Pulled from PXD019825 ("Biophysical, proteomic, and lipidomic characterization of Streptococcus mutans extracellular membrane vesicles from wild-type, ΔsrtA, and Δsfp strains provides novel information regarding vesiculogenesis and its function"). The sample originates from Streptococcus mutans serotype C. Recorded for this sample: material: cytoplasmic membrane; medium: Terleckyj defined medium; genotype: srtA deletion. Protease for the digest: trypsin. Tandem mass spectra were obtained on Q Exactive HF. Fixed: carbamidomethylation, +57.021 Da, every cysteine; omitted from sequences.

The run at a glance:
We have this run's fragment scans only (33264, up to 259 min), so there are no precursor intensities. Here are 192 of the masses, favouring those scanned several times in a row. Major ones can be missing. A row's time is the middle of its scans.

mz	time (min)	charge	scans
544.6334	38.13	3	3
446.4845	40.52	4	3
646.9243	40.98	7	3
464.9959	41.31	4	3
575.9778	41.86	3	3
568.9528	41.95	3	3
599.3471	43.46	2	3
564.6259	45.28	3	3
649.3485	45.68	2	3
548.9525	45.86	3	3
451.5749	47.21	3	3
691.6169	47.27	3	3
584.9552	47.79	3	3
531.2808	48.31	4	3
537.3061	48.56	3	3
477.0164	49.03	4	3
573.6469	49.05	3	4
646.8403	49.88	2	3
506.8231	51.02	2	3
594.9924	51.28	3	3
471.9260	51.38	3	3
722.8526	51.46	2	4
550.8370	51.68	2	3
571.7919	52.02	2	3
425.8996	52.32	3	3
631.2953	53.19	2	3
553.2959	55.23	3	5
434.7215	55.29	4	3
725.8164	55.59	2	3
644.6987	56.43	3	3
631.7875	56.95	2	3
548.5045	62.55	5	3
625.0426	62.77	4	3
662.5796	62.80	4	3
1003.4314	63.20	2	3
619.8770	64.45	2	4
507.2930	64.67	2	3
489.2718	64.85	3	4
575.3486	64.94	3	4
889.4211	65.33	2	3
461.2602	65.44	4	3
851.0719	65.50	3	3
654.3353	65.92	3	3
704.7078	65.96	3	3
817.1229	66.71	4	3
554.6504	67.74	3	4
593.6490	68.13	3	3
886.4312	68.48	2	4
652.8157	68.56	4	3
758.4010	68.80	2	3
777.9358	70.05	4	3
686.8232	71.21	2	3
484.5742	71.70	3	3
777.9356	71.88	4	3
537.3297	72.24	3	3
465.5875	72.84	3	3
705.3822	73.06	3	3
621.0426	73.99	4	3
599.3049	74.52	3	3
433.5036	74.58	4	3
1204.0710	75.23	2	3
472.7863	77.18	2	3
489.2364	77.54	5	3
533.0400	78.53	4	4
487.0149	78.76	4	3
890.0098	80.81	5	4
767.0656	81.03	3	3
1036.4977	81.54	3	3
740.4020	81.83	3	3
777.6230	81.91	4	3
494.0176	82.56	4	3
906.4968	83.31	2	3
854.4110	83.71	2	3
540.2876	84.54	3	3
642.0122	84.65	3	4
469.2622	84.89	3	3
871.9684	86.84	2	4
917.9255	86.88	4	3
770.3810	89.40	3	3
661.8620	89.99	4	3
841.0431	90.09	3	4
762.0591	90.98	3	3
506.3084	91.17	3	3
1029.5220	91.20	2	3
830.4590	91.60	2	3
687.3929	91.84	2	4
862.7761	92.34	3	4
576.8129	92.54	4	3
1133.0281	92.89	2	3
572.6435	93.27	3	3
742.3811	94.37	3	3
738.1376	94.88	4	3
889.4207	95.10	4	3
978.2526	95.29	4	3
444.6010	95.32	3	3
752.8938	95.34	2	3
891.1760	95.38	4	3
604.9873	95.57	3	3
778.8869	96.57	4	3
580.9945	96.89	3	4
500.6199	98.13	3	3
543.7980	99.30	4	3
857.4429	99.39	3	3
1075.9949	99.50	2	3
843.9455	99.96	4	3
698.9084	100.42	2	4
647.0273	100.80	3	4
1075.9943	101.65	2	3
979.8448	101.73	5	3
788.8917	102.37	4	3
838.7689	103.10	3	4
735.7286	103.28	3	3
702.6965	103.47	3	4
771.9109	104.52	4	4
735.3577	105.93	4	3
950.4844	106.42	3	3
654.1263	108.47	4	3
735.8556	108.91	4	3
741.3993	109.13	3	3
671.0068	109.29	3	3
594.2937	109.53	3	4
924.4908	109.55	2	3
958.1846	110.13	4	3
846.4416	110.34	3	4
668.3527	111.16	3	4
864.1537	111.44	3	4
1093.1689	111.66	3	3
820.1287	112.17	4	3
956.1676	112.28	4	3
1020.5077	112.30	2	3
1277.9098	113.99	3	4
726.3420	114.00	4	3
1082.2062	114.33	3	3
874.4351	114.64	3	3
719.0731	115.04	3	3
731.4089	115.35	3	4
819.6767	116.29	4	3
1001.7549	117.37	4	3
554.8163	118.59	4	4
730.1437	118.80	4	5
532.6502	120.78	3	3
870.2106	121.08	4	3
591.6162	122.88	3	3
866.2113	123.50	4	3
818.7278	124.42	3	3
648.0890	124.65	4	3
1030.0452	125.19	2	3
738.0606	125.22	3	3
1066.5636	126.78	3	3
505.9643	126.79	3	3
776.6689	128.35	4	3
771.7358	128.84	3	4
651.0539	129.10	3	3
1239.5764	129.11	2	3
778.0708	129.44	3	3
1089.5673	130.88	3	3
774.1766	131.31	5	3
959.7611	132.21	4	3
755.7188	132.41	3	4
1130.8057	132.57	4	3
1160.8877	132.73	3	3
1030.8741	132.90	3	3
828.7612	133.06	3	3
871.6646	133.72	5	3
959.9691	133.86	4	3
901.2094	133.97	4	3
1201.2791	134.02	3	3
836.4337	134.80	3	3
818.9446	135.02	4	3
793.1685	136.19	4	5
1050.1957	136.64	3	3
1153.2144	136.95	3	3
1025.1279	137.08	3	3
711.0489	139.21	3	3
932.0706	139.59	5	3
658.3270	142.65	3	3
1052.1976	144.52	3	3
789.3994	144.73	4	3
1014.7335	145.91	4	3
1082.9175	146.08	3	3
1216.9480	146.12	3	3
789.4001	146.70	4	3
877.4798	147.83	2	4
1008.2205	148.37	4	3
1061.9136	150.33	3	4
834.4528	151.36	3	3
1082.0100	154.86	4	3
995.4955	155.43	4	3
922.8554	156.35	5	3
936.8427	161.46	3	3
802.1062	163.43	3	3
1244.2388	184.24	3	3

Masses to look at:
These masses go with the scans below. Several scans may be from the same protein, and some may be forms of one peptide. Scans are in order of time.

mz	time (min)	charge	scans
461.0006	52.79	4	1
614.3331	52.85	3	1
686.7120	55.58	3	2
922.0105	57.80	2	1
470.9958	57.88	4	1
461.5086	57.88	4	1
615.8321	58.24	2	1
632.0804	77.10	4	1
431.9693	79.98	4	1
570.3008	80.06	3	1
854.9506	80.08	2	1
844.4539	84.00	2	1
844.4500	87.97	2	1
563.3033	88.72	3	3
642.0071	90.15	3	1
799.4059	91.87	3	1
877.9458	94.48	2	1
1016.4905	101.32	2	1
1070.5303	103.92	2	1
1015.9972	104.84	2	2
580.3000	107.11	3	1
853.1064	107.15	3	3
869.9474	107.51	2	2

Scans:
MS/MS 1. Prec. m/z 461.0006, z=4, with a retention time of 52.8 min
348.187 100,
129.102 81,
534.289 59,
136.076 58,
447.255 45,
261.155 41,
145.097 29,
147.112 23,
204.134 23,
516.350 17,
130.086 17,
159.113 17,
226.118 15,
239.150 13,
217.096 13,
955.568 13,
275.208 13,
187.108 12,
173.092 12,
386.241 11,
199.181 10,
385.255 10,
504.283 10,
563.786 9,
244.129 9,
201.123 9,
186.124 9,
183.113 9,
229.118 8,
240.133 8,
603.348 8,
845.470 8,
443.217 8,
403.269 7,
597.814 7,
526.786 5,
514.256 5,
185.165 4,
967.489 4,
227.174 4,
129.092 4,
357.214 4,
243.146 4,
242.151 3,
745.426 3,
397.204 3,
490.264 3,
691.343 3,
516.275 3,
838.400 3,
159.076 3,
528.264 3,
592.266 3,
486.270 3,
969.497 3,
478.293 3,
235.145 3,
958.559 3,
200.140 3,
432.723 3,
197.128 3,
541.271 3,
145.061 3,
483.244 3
Candidate: IDKFVKDAYNLSVSGGK [99%]
Ions assigned: 129.10 -> y1-H2O; 130.09 -> y1-NH3; 136.08 -> Y immonium; 145.06 -> int. SG; 147.11 -> y1; 186.12 -> y2-H2O; 187.11 -> y2-NH3; 201.12 -> a2; 204.13 -> y2; 229.12 -> b2; 243.15 -> y3-H2O; 244.13 -> y3-NH3; 261.16 -> y3; 348.19 -> y4; 357.21 -> b3; 447.26 -> y5; 486.27 -> b4-H2O; 490.26 -> int. DKFV; 504.28 -> b4; 516.28 -> y6-H2O; 534.29 -> y6; 597.81 -> b10(2+); 603.35 -> b5
Probably mixed in: TAADNKNIHYVIIDDVIQKK [z=5] - 173.09 -> b2; 275.21 -> y2; 403.27 -> y3; 516.35 -> y4; 845.47 -> y7; 958.56 -> y8

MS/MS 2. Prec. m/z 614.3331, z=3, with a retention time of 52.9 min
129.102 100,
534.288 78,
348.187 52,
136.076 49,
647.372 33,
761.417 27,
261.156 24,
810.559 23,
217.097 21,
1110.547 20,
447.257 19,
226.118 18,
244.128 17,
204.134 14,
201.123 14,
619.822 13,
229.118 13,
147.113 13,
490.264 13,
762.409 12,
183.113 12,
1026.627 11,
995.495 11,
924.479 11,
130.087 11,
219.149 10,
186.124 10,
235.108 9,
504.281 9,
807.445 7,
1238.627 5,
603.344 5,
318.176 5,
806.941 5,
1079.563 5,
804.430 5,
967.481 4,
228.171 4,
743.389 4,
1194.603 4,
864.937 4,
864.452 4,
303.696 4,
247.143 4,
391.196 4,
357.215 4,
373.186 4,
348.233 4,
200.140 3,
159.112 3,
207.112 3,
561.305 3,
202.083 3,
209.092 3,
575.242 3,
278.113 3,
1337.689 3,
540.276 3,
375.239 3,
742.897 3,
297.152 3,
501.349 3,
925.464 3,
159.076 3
Same neutral mass as scan 1, at another charge and at about the same time. Recurring here: that scan's b4, b5, y1, y2, y3, y4, y5 and y6.
Candidate: IDKFVKDAYNLSVSGGK [99%]
Ions assigned: 129.10 -> y1-H2O; 130.09 -> y1-NH3; 136.08 -> Y immonium; 147.11 -> y1; 186.12 -> y2-H2O; 201.12 -> a2; 202.08 -> int. SGG; 204.13 -> y2; 207.11 -> int. AY-CO; 219.15 -> int. FV-CO; 228.17 -> int. VK; 229.12 -> b2; 235.11 -> int. AY; 244.13 -> y3-NH3; 247.14 -> int. FV; 261.16 -> y3; 278.11 -> int. YN; 348.19 -> y4; 357.22 -> b3; 375.24 -> int. KFV; 391.20 -> int. DKF; 447.26 -> y5; 490.26 -> int. DKFV; 504.28 -> b4; 534.29 -> y6; 603.34 -> b5; 619.82 -> y12(2+); 647.37 -> y7; 742.90 -> y14(2+); 761.42 -> y8; 806.94 -> y15(2+); 807.45 -> y15(2+)+i; 864.45 -> y16(2+); 924.48 -> y9; 1110.55 -> y11; 1238.63 -> y12

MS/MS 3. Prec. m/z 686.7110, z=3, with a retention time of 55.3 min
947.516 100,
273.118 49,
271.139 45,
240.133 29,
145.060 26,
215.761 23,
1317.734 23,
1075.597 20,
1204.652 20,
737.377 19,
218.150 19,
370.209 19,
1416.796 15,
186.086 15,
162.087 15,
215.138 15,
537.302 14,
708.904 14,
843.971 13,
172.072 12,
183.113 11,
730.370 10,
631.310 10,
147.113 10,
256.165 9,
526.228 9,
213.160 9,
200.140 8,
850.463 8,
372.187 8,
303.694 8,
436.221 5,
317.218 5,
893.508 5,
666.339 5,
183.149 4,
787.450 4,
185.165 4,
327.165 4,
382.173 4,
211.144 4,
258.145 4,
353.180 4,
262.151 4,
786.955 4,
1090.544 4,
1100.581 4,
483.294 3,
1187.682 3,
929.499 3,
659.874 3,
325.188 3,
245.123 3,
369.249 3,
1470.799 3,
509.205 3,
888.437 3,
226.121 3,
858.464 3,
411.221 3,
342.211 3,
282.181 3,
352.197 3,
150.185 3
Candidate: SGQVNGVVLEKPIAEGYVAK [99%]
Ions assigned: 145.06 -> b2; 147.11 -> y1; 172.07 -> int. NG; 183.15 -> int. PI-CO; 185.17 -> int. VL-CO; 186.09 -> int. GQ; 200.14 -> y2-H2O; 211.14 -> int. PI; 213.16 -> int. VL; 218.15 -> y2; 240.13 -> int. EK-H2O; 245.12 -> a3; 256.17 -> int. GVV; 258.15 -> int. EK; 271.14 -> int. VNG; 273.12 -> b3; 282.18 -> int. PIA; 317.22 -> y3; 369.25 -> int. GVVL; 370.21 -> int. VNGV; 372.19 -> b4; 411.22 -> int. PIAE; 526.23 -> b6-NH3; 537.30 -> y5; 631.31 -> int. PIAEGY; 666.34 -> y6; 708.90 -> y13(2+); 737.38 -> y7; 786.96 -> y15(2+); 787.45 -> y15(2+)+i; 843.97 -> y16(2+); 850.46 -> y8; 893.51 -> y17(2+); 929.50 -> y9-H2O; 947.52 -> y9; 1075.60 -> y10; 1204.65 -> y11; 1317.73 -> y12; 1416.80 -> y13

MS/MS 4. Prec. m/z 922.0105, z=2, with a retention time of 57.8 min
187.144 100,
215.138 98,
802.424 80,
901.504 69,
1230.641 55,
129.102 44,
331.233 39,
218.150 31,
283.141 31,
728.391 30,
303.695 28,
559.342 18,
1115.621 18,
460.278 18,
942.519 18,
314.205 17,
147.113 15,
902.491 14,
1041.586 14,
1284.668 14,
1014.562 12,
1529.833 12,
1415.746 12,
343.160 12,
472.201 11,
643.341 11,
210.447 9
Candidate: TLVNGKDTIVGADVEIAK [99%]
Ions assigned: 129.10 -> y1-H2O; 147.11 -> y1; 187.14 -> a2; 215.14 -> b2; 218.15 -> y2; 314.21 -> b3; 331.23 -> y3; 343.16 -> int. VGAD; 460.28 -> y4; 559.34 -> y5; 728.39 -> b7; 802.42 -> y8; 901.50 -> y9; 942.52 -> b9; 1014.56 -> y10; 1041.59 -> b10; 1115.62 -> y11; 1230.64 -> y12; 1284.67 -> b13; 1415.75 -> y14; 1529.83 -> y15

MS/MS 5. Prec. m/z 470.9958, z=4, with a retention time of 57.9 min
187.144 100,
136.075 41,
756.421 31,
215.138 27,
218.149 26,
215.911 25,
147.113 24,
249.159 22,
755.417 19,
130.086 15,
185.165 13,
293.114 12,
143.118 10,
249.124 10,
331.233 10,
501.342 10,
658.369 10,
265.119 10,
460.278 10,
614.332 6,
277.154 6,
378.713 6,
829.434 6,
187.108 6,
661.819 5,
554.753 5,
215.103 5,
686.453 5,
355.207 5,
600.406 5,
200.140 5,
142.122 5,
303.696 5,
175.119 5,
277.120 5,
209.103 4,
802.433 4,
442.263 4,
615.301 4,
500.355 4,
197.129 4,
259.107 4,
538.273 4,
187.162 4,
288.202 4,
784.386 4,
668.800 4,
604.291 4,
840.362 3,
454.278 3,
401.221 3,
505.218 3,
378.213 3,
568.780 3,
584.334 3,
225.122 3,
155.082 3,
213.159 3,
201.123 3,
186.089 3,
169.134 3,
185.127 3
Relative to scan 4, this peptide measures about 37.95 Da heavier. The peaks in common include scan 4's b2, y1, y2, y3, y4 and y8.
Candidate: TLVNGKDTIVGADVEIAK with a calcium ion in place of two protons (+37.947 Da) (unlocalised) [90%]
Ions assigned: 130.09 -> y1-NH3; 147.11 -> y1; 185.13 -> int. IA; 185.17 -> int. LV-CO; 187.11 -> int. DV-CO; 187.14 -> a2; 197.13 -> b2-H2O; 200.14 -> y2-H2O; 201.12 -> y2-NH3; 213.16 -> int. LV; 215.10 -> int. DV; 215.14 -> b2; 218.15 -> y2; 331.23 -> y3; 442.26 -> y4-H2O; 460.28 -> y4; 568.78 -> b11(2+); 604.29 -> b12(2+); 661.82 -> b13(2+); 784.39 -> y15(2+); 802.43 -> y8

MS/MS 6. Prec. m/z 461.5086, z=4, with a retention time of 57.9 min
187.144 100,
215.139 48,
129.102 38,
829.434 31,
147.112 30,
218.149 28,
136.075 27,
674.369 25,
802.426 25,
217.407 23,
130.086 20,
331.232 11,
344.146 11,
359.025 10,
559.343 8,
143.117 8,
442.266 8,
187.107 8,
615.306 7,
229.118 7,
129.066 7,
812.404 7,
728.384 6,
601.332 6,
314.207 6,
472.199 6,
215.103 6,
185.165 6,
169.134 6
Same neutral mass as scan 4, at another charge and at about the same time. The peaks in common include that scan's b2, b3, b7, y1, y2, y3, y5 and y8.
Candidate: TLVNGKDTIVGADVEIAK [99%]
Ions assigned: 129.07 -> int. GA; 129.10 -> y1-H2O; 130.09 -> y1-NH3; 147.11 -> y1; 187.11 -> int. DV-CO; 187.14 -> a2; 215.10 -> int. DV; 215.14 -> b2; 218.15 -> y2; 229.12 -> int. VE; 314.21 -> b3; 331.23 -> y3; 344.15 -> int. DVE; 442.27 -> y4-H2O; 559.34 -> y5; 674.37 -> y6; 728.38 -> b7; 802.43 -> y8; 812.40 -> b8-NH3; 829.43 -> b8

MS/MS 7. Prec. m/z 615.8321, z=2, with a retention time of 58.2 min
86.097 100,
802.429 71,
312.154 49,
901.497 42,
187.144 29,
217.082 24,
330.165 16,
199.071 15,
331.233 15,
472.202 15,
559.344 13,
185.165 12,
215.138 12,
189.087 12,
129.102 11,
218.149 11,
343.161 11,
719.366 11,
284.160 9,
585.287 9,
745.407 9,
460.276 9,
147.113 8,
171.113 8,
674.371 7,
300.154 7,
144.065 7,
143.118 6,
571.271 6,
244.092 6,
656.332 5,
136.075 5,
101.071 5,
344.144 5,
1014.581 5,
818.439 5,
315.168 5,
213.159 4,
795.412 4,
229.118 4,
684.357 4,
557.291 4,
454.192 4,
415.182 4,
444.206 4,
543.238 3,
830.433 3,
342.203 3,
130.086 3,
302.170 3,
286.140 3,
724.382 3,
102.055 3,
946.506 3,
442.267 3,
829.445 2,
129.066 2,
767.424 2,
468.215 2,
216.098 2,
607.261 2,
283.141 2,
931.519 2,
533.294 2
Relative to scan 6, this peptide measures about 612.36 Da lighter. The peaks in common include that scan's y1, y2, y3, y5, y6 and y8. Shifted by that mass: scan 6's b8 to 217.08 (b2 here).
Candidate: DTIVGADVEIAK [99%]
Ions assigned: 86.10 -> L/I immonium; 101.07 -> int. GA-CO; 102.06 -> E immonium; 129.07 -> int. GA; 129.10 -> y1-H2O; 130.09 -> y1-NH3; 147.11 -> y1; 185.17 -> int. IV-CO; 187.14 -> int. TI-CO; 189.09 -> a2; 199.07 -> b2-H2O; 213.16 -> int. IV; 215.14 -> int. TI; 217.08 -> b2; 218.15 -> y2; 229.12 -> int. VE; 244.09 -> int. GAD; 286.14 -> int. ADV; 302.17 -> a3; 312.15 -> b3-H2O; 330.17 -> b3; 331.23 -> y3; 342.20 -> int. VEI; 343.16 -> int. VGAD; 344.14 -> int. DVE; 415.18 -> int. ADVE; 442.27 -> y4-H2O; 460.28 -> y4; 557.29 -> b6; 559.34 -> y5; 674.37 -> y6; 745.41 -> y7; 802.43 -> y8; 901.50 -> y9; 1014.58 -> y10

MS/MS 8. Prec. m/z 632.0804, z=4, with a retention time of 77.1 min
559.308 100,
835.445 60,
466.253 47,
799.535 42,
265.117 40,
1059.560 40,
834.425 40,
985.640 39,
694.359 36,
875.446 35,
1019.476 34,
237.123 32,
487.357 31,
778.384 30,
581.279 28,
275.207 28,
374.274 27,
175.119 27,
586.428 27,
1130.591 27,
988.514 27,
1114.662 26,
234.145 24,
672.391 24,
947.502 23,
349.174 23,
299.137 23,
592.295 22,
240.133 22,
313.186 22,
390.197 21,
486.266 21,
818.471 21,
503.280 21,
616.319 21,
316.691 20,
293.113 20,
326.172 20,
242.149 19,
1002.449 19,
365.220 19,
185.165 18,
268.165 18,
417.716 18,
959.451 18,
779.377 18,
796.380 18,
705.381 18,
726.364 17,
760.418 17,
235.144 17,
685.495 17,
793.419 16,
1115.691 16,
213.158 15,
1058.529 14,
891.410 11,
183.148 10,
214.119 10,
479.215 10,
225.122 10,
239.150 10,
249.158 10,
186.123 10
Candidate: QKVYDFSDTYYESVNVVIVKK at M+1 [90%]
Ions assigned: 239.15 -> b2-H2O; 240.13 -> b2-NH3; 275.21 -> y2; 313.19 -> int. VNV; 374.27 -> y3; 479.22 -> int. YESV; 487.36 -> y4; 586.43 -> y5; 685.50 -> y6; 799.54 -> y7; 985.64 -> y9; 1019.48 -> b17(2+)

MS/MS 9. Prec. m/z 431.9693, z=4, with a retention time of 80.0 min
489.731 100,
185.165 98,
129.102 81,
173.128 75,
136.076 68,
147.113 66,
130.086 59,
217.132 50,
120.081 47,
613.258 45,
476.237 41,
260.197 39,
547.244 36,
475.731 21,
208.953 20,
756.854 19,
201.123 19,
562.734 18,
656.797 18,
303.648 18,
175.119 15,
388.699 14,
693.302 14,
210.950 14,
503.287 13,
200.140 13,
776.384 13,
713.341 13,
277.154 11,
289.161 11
Candidate: IVSLVQNGEMINELK, carrying a calcium ion in place of two protons (+37.947 Da) at an undetermined site [40%]
Ions assigned: 129.10 -> y1-H2O; 130.09 -> y1-NH3; 147.11 -> y1; 185.17 -> a2; 260.20 -> y2; 503.29 -> y4; 656.80 -> y11(2+); 713.34 -> y12(2+); 756.85 -> y13(2+)

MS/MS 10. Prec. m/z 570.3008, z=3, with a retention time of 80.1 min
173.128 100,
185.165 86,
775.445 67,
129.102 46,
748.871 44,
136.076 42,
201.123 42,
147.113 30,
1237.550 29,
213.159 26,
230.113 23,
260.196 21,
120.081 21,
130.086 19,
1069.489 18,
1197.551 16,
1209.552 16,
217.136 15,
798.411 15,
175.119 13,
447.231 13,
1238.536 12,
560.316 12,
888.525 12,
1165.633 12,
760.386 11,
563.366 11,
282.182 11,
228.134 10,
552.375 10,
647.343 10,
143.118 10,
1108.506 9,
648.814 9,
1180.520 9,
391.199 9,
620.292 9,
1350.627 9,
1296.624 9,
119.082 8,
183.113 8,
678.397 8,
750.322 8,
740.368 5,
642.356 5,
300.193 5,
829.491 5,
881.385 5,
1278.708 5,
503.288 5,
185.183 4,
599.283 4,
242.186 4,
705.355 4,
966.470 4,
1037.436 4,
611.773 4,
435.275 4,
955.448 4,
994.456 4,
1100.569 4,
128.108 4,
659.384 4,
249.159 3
Candidate: IVSLVQNGEMINELK + a sodium ion in place of a proton (+21.982 Da) (site open) [90%]
Ions assigned: 129.10 -> y1-H2O; 130.09 -> y1-NH3; 147.11 -> y1; 185.17 -> a2; 213.16 -> b2; 242.19 -> y2-H2O; 260.20 -> y2; 282.18 -> b3-H2O; 300.19 -> b3; 503.29 -> y4; 599.28 -> y10(2+); 648.81 -> y11(2+); 705.36 -> y12(2+); 748.87 -> y13(2+); 798.41 -> y14(2+); 955.45 -> y8; 1069.49 -> y9; 1180.52 -> y10-NH3; 1197.55 -> y10; 1296.62 -> y11

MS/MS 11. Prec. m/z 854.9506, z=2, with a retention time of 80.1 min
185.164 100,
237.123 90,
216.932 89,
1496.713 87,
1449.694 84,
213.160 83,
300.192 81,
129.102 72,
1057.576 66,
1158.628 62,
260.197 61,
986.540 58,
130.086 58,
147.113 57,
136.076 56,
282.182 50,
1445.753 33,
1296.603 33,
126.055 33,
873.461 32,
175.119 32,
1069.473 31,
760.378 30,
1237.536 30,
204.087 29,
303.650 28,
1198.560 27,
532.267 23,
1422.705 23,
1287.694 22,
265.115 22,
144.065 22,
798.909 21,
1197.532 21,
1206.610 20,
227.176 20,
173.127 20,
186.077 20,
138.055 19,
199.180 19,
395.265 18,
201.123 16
Same neutral mass as scan 10, at another charge and at about the same time. The peaks in common include scan 10's b2, b3, y1, y2, y10 and y11.
Candidate: IVSLVQNGEMINELK plus a sodium ion in place of a proton (+21.982 Da), site not determined [90%]
Ions assigned: 129.10 -> y1-H2O; 130.09 -> y1-NH3; 147.11 -> y1; 173.13 -> int. SL-CO; 185.16 -> a2; 201.12 -> int. SL; 213.16 -> b2; 260.20 -> y2; 282.18 -> b3-H2O; 300.19 -> b3; 395.27 -> b4-H2O; 1197.53 -> y10; 1206.61 -> b11; 1296.60 -> y11; 1449.69 -> b13; 1496.71 -> y13

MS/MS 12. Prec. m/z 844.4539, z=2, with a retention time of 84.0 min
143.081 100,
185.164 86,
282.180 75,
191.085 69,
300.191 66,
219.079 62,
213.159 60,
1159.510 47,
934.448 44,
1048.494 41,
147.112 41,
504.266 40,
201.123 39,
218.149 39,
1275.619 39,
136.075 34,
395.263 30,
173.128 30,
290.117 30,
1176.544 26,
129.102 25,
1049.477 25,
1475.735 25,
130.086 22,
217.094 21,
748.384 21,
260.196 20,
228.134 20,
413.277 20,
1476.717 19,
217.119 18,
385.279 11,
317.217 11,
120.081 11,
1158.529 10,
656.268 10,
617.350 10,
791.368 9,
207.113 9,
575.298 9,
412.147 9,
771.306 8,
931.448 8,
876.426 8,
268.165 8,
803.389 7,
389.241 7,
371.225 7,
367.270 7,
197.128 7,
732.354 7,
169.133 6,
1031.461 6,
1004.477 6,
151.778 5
Relative to scan 10, the neutral mass is about 20.99 Da lighter. Recurring here: that scan's b2, b3, y1 and y2. Moved by the same mass: that scan's y8 to 934.45, y9 to 1048.49, y10 to 1176.54, y11 to 1275.62.
Candidate: IVSLVQNGEMIN(+0.98)ELK [99%]
Ions assigned: 129.10 -> y1-H2O; 130.09 -> y1-NH3; 147.11 -> y1; 173.13 -> int. SL-CO; 185.16 -> a2; 201.12 -> int. SL; 213.16 -> b2; 228.13 -> int. VQ; 260.20 -> y2; 282.18 -> b3-H2O; 300.19 -> b3; 371.23 -> y3-H2O; 385.28 -> a4; 389.24 -> y3; 395.26 -> b4-H2O; 413.28 -> b4; 504.27 -> y4; 617.35 -> y5; 748.38 -> y6; 934.45 -> y8; 1031.46 -> y9-NH3; 1048.49 -> y9; 1158.53 -> y10-H2O; 1159.51 -> y10-NH3; 1176.54 -> y10; 1275.62 -> y11; 1475.74 -> y13

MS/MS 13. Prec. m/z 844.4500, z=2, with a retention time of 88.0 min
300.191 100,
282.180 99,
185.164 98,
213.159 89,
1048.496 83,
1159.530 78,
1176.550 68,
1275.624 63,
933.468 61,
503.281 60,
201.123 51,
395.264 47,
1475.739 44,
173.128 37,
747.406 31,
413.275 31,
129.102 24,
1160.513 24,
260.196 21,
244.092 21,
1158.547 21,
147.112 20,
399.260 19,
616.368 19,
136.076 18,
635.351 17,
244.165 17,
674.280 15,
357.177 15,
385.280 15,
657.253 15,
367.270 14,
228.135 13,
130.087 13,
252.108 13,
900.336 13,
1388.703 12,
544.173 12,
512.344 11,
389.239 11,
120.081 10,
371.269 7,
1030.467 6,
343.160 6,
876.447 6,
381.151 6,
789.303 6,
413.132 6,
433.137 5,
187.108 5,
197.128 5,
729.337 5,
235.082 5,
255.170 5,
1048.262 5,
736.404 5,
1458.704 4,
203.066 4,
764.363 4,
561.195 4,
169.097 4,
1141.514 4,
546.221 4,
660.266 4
Same precursor as scan 12, but 4 min later. A modification may sit on another residue here, which would move the fragments between the two sites. Recurring here: scan 12's b4, y1, y2, y3, y9, y10, y11 and y13.
Candidate: IVSLVQN(+0.98)GEMINELK [99%]
Ions assigned: 129.10 -> y1-H2O; 130.09 -> y1-NH3; 147.11 -> y1; 169.10 -> int. VS-H2O; 173.13 -> int. SL-CO; 185.16 -> a2; 187.11 -> int. VS; 201.12 -> int. SL; 213.16 -> b2; 228.14 -> int. VQ; 244.09 -> int. QN(+0.98); 260.20 -> y2; 282.18 -> b3-H2O; 300.19 -> b3; 343.16 -> int. VQN(+0.98); 357.18 -> int. INE; 385.28 -> a4; 389.24 -> y3; 395.26 -> b4-H2O; 399.26 -> int. VSLV; 413.28 -> b4; 433.14 -> int. N(+0.98)GEM; 503.28 -> y4; 512.34 -> b5; 616.37 -> y5; 747.41 -> y6; 876.45 -> y7; 933.47 -> y8; 1048.50 -> y9; 1158.55 -> y10-H2O; 1159.53 -> y10-NH3; 1176.55 -> y10; 1275.62 -> y11; 1388.70 -> y12; 1458.70 -> y13-NH3; 1475.74 -> y13

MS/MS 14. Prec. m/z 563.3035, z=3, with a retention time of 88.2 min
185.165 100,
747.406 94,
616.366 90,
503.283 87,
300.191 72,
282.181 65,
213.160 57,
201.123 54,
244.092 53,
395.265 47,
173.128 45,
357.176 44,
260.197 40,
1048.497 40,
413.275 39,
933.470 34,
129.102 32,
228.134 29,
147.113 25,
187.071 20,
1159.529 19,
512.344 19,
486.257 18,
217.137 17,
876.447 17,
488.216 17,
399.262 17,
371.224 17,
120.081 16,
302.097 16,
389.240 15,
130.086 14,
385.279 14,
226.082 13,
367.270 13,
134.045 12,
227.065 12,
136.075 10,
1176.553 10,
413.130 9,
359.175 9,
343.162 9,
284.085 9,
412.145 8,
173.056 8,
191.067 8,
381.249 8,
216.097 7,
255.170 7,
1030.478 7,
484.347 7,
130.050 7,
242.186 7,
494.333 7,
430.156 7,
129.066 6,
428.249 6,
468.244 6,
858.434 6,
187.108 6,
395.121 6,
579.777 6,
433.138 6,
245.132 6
Same neutral mass as scan 13, in a different charge state and at about the same time. The peaks in common include scan 13's y3, y4, y5, y6, y7, y8, y9 and y10.
Candidate: IVSLVQN(+0.98)GEMINELK [99%]
Ions assigned: 129.10 -> y1-H2O; 130.09 -> y1-NH3; 147.11 -> y1; 173.06 -> int. N(+0.98)G; 173.13 -> int. SL-CO; 185.17 -> a2; 187.07 -> int. GE; 187.11 -> int. VS; 201.12 -> int. SL; 213.16 -> b2; 216.10 -> int. QN(+0.98)-CO; 217.14 -> int. MI-CO; 228.13 -> int. VQ; 242.19 -> y2-H2O; 244.09 -> int. QN(+0.98); 245.13 -> int. MI; 260.20 -> y2; 282.18 -> b3-H2O; 284.09 -> int. N(+0.98)GE-H2O; 300.19 -> b3; 302.10 -> int. N(+0.98)GE; 343.16 -> int. VQN(+0.98); 357.18 -> int. INE; 359.18 -> int. MIN; 371.22 -> y3-H2O; 385.28 -> a4; 389.24 -> y3; 395.27 -> b4-H2O; 399.26 -> int. VSLV; 413.28 -> b4; 428.25 -> int. SLVQ; 430.16 -> int. QN(+0.98)GE; 433.14 -> int. N(+0.98)GEM; 484.35 -> a5; 486.26 -> y4-NH3; 488.22 -> int. EMIN; 494.33 -> b5-H2O; 503.28 -> y4; 512.34 -> b5; 579.78 -> y10-H2O(2+); 616.37 -> y5; 747.41 -> y6; 858.43 -> y7-H2O; 876.45 -> y7; 933.47 -> y8; 1030.48 -> y9-H2O; 1048.50 -> y9; 1159.53 -> y10-NH3; 1176.55 -> y10

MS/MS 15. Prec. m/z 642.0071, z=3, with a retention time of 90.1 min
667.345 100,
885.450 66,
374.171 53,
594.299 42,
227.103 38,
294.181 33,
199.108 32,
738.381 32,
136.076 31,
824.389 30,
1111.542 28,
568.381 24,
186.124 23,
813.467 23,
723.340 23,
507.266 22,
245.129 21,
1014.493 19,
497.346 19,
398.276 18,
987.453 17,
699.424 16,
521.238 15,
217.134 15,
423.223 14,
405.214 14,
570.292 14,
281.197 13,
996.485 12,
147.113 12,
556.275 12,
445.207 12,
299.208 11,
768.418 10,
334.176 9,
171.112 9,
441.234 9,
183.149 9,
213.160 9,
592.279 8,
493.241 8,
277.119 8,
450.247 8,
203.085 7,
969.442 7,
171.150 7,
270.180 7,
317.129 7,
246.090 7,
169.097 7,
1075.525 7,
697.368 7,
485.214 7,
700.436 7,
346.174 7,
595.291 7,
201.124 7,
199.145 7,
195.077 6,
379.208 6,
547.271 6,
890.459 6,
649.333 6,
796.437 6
Candidate: GKIVVAMNPEFAPFEFK [99%]
Ions assigned: 147.11 -> y1; 169.10 -> b2-NH3; 171.11 -> int. VA; 171.15 -> int. VV-CO; 186.12 -> b2; 199.11 -> int. PE-CO; 199.15 -> int. VV; 203.09 -> int. AM; 213.16 -> int. IV; 217.13 -> int. PF-CO; 227.10 -> int. PE; 245.13 -> int. PF; 246.09 -> int. MN; 270.18 -> int. VVA; 277.12 -> int. EF; 281.20 -> b3-H2O; 294.18 -> y2; 299.21 -> b3; 317.13 -> int. AMN; 334.18 -> y5(2+); 374.17 -> int. PEF; 398.28 -> b4; 405.21 -> y3-H2O; 423.22 -> y3; 445.21 -> int. PEFA; 497.35 -> b5; 521.24 -> int. PFEF; 547.27 -> y9-H2O(2+); 556.28 -> y9(2+); 568.38 -> b6; 570.29 -> y4; 649.33 -> y5-H2O; 667.35 -> y5; 699.42 -> b7; 738.38 -> y6; 796.44 -> b8-NH3; 813.47 -> b8; 885.45 -> y7; 996.49 -> y8-H2O; 1014.49 -> y8; 1111.54 -> y9
Probably mixed in: GNPTLEVEVYTESGAFGR [z=3] - 379.21 -> y3; 450.25 -> y4; 507.27 -> y5; 594.30 -> y6; 723.34 -> y7; 824.39 -> y8; 987.45 -> y9

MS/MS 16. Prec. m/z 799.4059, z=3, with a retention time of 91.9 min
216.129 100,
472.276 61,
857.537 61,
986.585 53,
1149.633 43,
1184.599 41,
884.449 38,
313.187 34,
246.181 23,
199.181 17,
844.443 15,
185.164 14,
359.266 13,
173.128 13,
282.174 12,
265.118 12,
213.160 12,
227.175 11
Candidate: QKVYDFSDTYYESVNVVIVK [90%]
Ions assigned: 246.18 -> y2; 313.19 -> int. VNV; 359.27 -> y3; 857.54 -> y8; 986.59 -> y9; 1149.63 -> y10

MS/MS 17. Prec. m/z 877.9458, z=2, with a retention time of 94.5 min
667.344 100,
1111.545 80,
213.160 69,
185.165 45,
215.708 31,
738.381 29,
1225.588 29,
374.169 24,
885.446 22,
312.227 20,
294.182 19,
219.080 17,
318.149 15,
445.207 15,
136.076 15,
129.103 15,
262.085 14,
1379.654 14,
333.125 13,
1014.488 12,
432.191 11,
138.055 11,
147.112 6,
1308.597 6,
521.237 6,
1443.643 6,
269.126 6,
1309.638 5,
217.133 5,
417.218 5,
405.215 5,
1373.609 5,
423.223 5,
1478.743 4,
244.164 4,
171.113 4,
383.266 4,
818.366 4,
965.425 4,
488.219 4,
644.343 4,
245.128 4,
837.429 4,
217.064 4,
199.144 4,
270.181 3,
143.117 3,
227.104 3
Relative to scan 15, the neutral mass is about 169.12 Da lighter. Shared peaks include that scan's y1, y2, y3, y5, y6, y7, y8 and y9. Shifted by that mass: that scan's b8 to 644.34 (b6 here).
Candidate: IVVAM(+15.99)NPEFAPFEFK [99%]
Ions assigned: 129.10 -> y1-H2O; 143.12 -> int. VA-CO; 147.11 -> y1; 171.11 -> int. VA; 185.17 -> a2; 199.14 -> int. VV; 213.16 -> b2; 217.13 -> int. PF-CO; 219.08 -> int. AM(+15.99); 227.10 -> int. PE; 245.13 -> int. PF; 262.09 -> int. M(+15.99)N; 270.18 -> int. VVA; 294.18 -> y2; 312.23 -> b3; 318.15 -> int. VAM(+15.99); 333.13 -> int. AM(+15.99)N; 374.17 -> int. PEF; 383.27 -> b4; 405.22 -> y3-H2O; 417.22 -> int. VVAM(+15.99); 423.22 -> y3; 432.19 -> int. VAM(+15.99)N; 445.21 -> int. PEFA; 521.24 -> int. PFEF; 644.34 -> b6; 667.34 -> y5; 738.38 -> y6; 885.45 -> y7; 1014.49 -> y8; 1111.55 -> y9; 1225.59 -> y10; 1379.65 -> y12-CH4SO

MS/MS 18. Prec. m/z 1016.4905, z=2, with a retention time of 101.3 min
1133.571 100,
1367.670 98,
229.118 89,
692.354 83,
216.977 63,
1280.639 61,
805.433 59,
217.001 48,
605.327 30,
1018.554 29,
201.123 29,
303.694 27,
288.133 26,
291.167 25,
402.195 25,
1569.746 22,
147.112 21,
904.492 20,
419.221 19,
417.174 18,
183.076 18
Candidate: VEFSAMSFN(+0.98)NVLSSVQSGK [85%]; VEFSAMSFNN(+0.98)VLSSVQSGK [15%]
Same sequence; the site is what is uncertain.
Ions assigned, taking the likeliest candidate: 147.11 -> y1; 201.12 -> a2; 229.12 -> b2; 291.17 -> y3; 402.20 -> y4-NH3; 419.22 -> y4; 605.33 -> y6; 692.35 -> y7; 805.43 -> y8; 904.49 -> y9; 1018.55 -> y10; 1133.57 -> y11; 1280.64 -> y12; 1367.67 -> y13; 1569.75 -> y15

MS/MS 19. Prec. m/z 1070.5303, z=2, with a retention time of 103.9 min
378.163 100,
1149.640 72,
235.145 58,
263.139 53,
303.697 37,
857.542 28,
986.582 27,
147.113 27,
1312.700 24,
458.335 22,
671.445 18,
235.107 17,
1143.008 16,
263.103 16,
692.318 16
Compared with scan 16, the neutral mass is about 256.15 Da lighter. The peaks in common include scan 16's y8, y9 and y10.
Candidate: VYDFSDTYYESVNVVIVK [99%]
Ions assigned: 147.11 -> y1; 235.11 -> int. FS; 235.15 -> a2; 263.10 -> int. DF; 263.14 -> b2; 378.16 -> b3; 458.34 -> y4; 671.45 -> y6; 857.54 -> y8; 986.58 -> y9; 1149.64 -> y10; 1312.70 -> y11

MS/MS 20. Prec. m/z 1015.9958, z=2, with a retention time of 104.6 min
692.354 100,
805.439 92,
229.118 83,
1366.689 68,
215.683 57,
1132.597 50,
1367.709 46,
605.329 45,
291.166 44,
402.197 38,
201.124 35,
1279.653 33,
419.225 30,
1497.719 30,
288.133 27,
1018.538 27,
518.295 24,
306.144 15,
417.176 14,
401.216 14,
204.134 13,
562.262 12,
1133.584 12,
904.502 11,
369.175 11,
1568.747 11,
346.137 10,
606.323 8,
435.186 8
Relative to scan 18, the neutral mass is about 0.99 Da lighter. Recurring here: that scan's b2, y3, y4, y6, y7, y8, y9 and y10. Shifted by that mass: that scan's y11 to 1132.60, y12 to 1279.65, y13 to 1366.69, y15 to 1568.75.
Candidate: VEFSAMSFNNVLSSVQSGK [99%]
Ions assigned: 201.12 -> a2; 204.13 -> y2; 229.12 -> b2; 288.13 -> int. FSA-H2O; 291.17 -> y3; 306.14 -> int. FSA; 401.22 -> y4-H2O; 402.20 -> y4-NH3; 419.23 -> y4; 435.19 -> int. EFSA; 518.30 -> y5; 605.33 -> y6; 692.35 -> y7; 805.44 -> y8; 904.50 -> y9; 1018.54 -> y10; 1132.60 -> y11; 1279.65 -> y12; 1366.69 -> y13; 1497.72 -> y14; 1568.75 -> y15

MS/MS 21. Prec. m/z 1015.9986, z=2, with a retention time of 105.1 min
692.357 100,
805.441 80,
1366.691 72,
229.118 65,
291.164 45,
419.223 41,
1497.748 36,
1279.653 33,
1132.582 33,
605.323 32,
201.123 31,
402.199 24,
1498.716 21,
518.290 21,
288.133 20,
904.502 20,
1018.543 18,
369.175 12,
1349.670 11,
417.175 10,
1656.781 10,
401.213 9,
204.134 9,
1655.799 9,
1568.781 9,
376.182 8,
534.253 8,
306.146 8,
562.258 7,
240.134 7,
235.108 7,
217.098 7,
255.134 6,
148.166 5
The same precursor as scan 20. Shared peaks include that scan's y8, y9, y10, y11, y12, y13, y14 and y15.
Candidate: VEFSAMSFNNVLSSVQSGK [99%]
Ions assigned: 201.12 -> a2; 204.13 -> y2; 217.10 -> int. FS-H2O; 229.12 -> b2; 235.11 -> int. FS; 288.13 -> int. FSA-H2O; 291.16 -> y3; 306.15 -> int. FSA; 376.18 -> b3; 401.21 -> y4-H2O; 402.20 -> y4-NH3; 419.22 -> y4; 518.29 -> y5; 534.25 -> b5; 605.32 -> y6; 692.36 -> y7; 805.44 -> y8; 904.50 -> y9; 1018.54 -> y10; 1132.58 -> y11; 1279.65 -> y12; 1349.67 -> y13-NH3; 1366.69 -> y13; 1497.75 -> y14; 1568.78 -> y15; 1655.80 -> y16

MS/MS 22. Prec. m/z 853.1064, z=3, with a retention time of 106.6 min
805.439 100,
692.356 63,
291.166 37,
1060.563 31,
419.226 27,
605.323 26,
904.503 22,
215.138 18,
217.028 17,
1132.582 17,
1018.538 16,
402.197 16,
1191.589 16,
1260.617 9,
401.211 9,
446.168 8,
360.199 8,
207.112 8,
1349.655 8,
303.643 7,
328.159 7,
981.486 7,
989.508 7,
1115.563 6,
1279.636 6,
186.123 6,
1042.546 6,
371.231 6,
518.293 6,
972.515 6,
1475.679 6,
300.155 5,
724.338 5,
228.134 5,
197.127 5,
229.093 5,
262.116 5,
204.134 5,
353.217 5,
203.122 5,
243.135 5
Relative to scan 21, the neutral mass is about 526.31 Da heavier. Shared peaks include that scan's y3, y4, y5, y6, y7, y8, y9 and y11. Shifted by that mass: scan 21's b5 to 1060.56 (b10 here).
Candidate: ELGVKVEFSAMSFNNVLSSVQSGK [99%]
Ions assigned: 186.12 -> y2-H2O; 204.13 -> y2; 215.14 -> a2; 228.13 -> int. VQ; 229.09 -> int. NN; 243.14 -> b2; 262.12 -> int. FN; 291.17 -> y3; 300.16 -> b3; 328.16 -> int. NNV; 401.21 -> y4-H2O; 402.20 -> y4-NH3; 419.23 -> y4; 518.29 -> y5; 605.32 -> y6; 692.36 -> y7; 805.44 -> y8; 904.50 -> y9; 1042.55 -> b10-H2O; 1060.56 -> b10; 1115.56 -> y11-NH3; 1132.58 -> y11; 1260.62 -> b12-H2O; 1349.66 -> y13-NH3

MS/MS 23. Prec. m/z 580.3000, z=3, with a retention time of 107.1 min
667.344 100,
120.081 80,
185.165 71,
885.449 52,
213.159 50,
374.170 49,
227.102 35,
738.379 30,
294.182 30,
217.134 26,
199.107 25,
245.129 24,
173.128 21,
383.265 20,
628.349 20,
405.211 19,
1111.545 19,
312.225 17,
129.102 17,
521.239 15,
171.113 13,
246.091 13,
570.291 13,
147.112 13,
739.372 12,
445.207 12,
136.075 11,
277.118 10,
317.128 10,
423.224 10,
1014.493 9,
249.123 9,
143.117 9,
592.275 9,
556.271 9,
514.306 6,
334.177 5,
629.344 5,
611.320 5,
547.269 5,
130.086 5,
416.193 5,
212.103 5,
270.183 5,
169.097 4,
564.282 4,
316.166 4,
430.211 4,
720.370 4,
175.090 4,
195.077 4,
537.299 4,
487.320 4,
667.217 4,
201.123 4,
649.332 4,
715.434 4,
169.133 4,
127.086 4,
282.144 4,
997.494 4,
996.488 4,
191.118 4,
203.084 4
Compared with scan 17, this peptide measures about 16.00 Da lighter. Recurring here: that scan's y1, y2, y3, y5, y6, y7, y8 and y9. Shifted by that mass: that scan's b6 to 628.35.
Candidate: IVVAMNPEFAPFEFK [99%]
Ions assigned: 120.08 -> F immonium; 129.10 -> y1-H2O; 130.09 -> y1-NH3; 143.12 -> int. VA-CO; 147.11 -> y1; 169.10 -> int. AP; 171.11 -> int. VA; 175.09 -> int. AM-CO; 185.17 -> a2; 199.11 -> int. PE-CO; 203.08 -> int. AM; 212.10 -> int. NP; 213.16 -> b2; 217.13 -> int. PF-CO; 227.10 -> int. PE; 245.13 -> int. PF; 246.09 -> int. MN; 249.12 -> int. EF-CO; 270.18 -> int. VVA; 277.12 -> int. EF; 294.18 -> y2; 312.23 -> b3; 316.17 -> int. FAP; 317.13 -> int. AMN; 334.18 -> y5(2+); 374.17 -> int. PEF; 383.27 -> b4; 405.21 -> y3-H2O; 416.19 -> int. VAMN; 423.22 -> y3; 445.21 -> int. PEFA; 514.31 -> b5; 521.24 -> int. PFEF; 547.27 -> y9-H2O(2+); 556.27 -> y9(2+); 570.29 -> y4; 611.32 -> b6-NH3; 628.35 -> b6; 649.33 -> y5-H2O; 667.34 -> y5; 720.37 -> y6-H2O; 738.38 -> y6; 885.45 -> y7; 996.49 -> y8-H2O; 997.49 -> y8-H2O+i; 1014.49 -> y8; 1111.55 -> y9

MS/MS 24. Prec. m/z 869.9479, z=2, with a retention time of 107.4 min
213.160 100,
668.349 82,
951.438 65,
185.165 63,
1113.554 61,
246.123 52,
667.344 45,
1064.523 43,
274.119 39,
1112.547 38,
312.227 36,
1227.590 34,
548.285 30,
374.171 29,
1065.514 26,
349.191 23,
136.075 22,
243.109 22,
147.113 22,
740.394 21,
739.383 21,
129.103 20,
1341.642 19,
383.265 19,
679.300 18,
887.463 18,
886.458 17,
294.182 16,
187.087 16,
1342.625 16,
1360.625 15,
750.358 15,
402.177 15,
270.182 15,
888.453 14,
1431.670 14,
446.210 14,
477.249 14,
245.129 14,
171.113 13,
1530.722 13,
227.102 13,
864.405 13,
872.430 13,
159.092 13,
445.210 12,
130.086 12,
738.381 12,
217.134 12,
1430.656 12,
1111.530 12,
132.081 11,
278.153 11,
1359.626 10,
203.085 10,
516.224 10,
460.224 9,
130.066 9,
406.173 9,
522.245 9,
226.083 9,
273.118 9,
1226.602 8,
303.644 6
Same neutral mass as scan 23, at another charge and at about the same time. Shared peaks include scan 23's b2, b3, b4, y1, y2, y5 and y6.
Candidate: IVVAMNPEFAPFEFK [99%]
Ions assigned: 129.10 -> y1-H2O; 130.09 -> y1-NH3; 147.11 -> y1; 185.17 -> a2; 213.16 -> b2; 270.18 -> int. VVA; 294.18 -> y2; 312.23 -> b3; 374.17 -> int. PEF; 383.27 -> b4; 445.21 -> int. PEFA; 667.34 -> y5; 738.38 -> y6

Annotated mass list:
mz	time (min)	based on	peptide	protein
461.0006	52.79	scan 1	IDKFVKDAYNLSVSGGK	Transporter substrate-binding domain-containing protein (A0AAX1K4K2)
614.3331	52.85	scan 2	IDKFVKDAYNLSVSGGK	Transporter substrate-binding domain-containing protein (A0AAX1K4K2)
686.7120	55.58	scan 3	SGQVNGVVLEKPIAEGYVAK	Transporter substrate-binding domain-containing protein (A0AAX1K4K2)
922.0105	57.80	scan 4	TLVNGKDTIVGADVEIAK	Transporter substrate-binding domain-containing protein (A0AAX1K4K2)
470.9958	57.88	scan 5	TLVNGKDTIVGADVEIAK with a calcium ion in place of two protons (+37.947 Da) (unlocalised)	Transporter substrate-binding domain-containing protein (A0AAX1K4K2)
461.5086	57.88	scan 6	TLVNGKDTIVGADVEIAK	Transporter substrate-binding domain-containing protein (A0AAX1K4K2)
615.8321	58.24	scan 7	DTIVGADVEIAK	Transporter substrate-binding domain-containing protein (A0AAX1K4K2)
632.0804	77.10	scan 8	QKVYDFSDTYYESVNVVIVKK at M+1	Transporter substrate-binding domain-containing protein (A0AAX1K4K2)
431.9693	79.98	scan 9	IVSLVQNGEMINELK + a calcium ion in place of two protons (+37.947 Da) (site open) (only a guess)	Transporter substrate-binding domain-containing protein (A0AAX1K4K2), if the peptide is right
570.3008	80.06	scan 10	IVSLVQNGEMINELK plus a sodium ion in place of a proton (+21.982 Da), site not determined	Transporter substrate-binding domain-containing protein (A0AAX1K4K2)
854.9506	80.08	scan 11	IVSLVQNGEMINELK plus a sodium ion in place of a proton (+21.982 Da), site not determined	Transporter substrate-binding domain-containing protein (A0AAX1K4K2)
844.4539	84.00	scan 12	IVSLVQNGEMIN(+0.98)ELK	Transporter substrate-binding domain-containing protein (A0AAX1K4K2)
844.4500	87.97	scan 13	IVSLVQN(+0.98)GEMINELK	Transporter substrate-binding domain-containing protein (A0AAX1K4K2)
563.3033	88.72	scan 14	IVSLVQN(+0.98)GEMINELK	Transporter substrate-binding domain-containing protein (A0AAX1K4K2)
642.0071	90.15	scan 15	GKIVVAMNPEFAPFEFK	Transporter substrate-binding domain-containing protein (A0AAX1K4K2)
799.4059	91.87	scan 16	QKVYDFSDTYYESVNVVIVK	Transporter substrate-binding domain-containing protein (A0AAX1K4K2)
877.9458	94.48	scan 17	IVVAM(+15.99)NPEFAPFEFK	Transporter substrate-binding domain-containing protein (A0AAX1K4K2)
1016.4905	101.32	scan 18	VEFSAMSFN(+0.98)NVLSSVQSGK (site uncertain)	Transporter substrate-binding domain-containing protein (A0AAX1K4K2)
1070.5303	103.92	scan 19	VYDFSDTYYESVNVVIVK	Transporter substrate-binding domain-containing protein (A0AAX1K4K2)
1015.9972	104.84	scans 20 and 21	VEFSAMSFNNVLSSVQSGK	Transporter substrate-binding domain-containing protein (A0AAX1K4K2)
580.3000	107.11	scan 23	IVVAMNPEFAPFEFK	Transporter substrate-binding domain-containing protein (A0AAX1K4K2)
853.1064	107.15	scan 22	ELGVKVEFSAMSFNNVLSSVQSGK	Transporter substrate-binding domain-containing protein (A0AAX1K4K2)
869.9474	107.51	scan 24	IVVAMNPEFAPFEFK	Transporter substrate-binding domain-containing protein (A0AAX1K4K2)

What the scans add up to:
- Scans 1, 2, 3, 4, 5, 6, 7, 8, 10, 11, 12, 13, 14, 15, 16, 17, 18, 19, 20, 21, 22, 23 and 24: 12 peptides of Transporter substrate-binding domain-containing protein (IGS65_004050, A0AAX1K4K2). These scans cover residues 39-73, 78-101, 116-136, 174-208 and 255-271 of its 271 residues. Scan 9 may belong here too.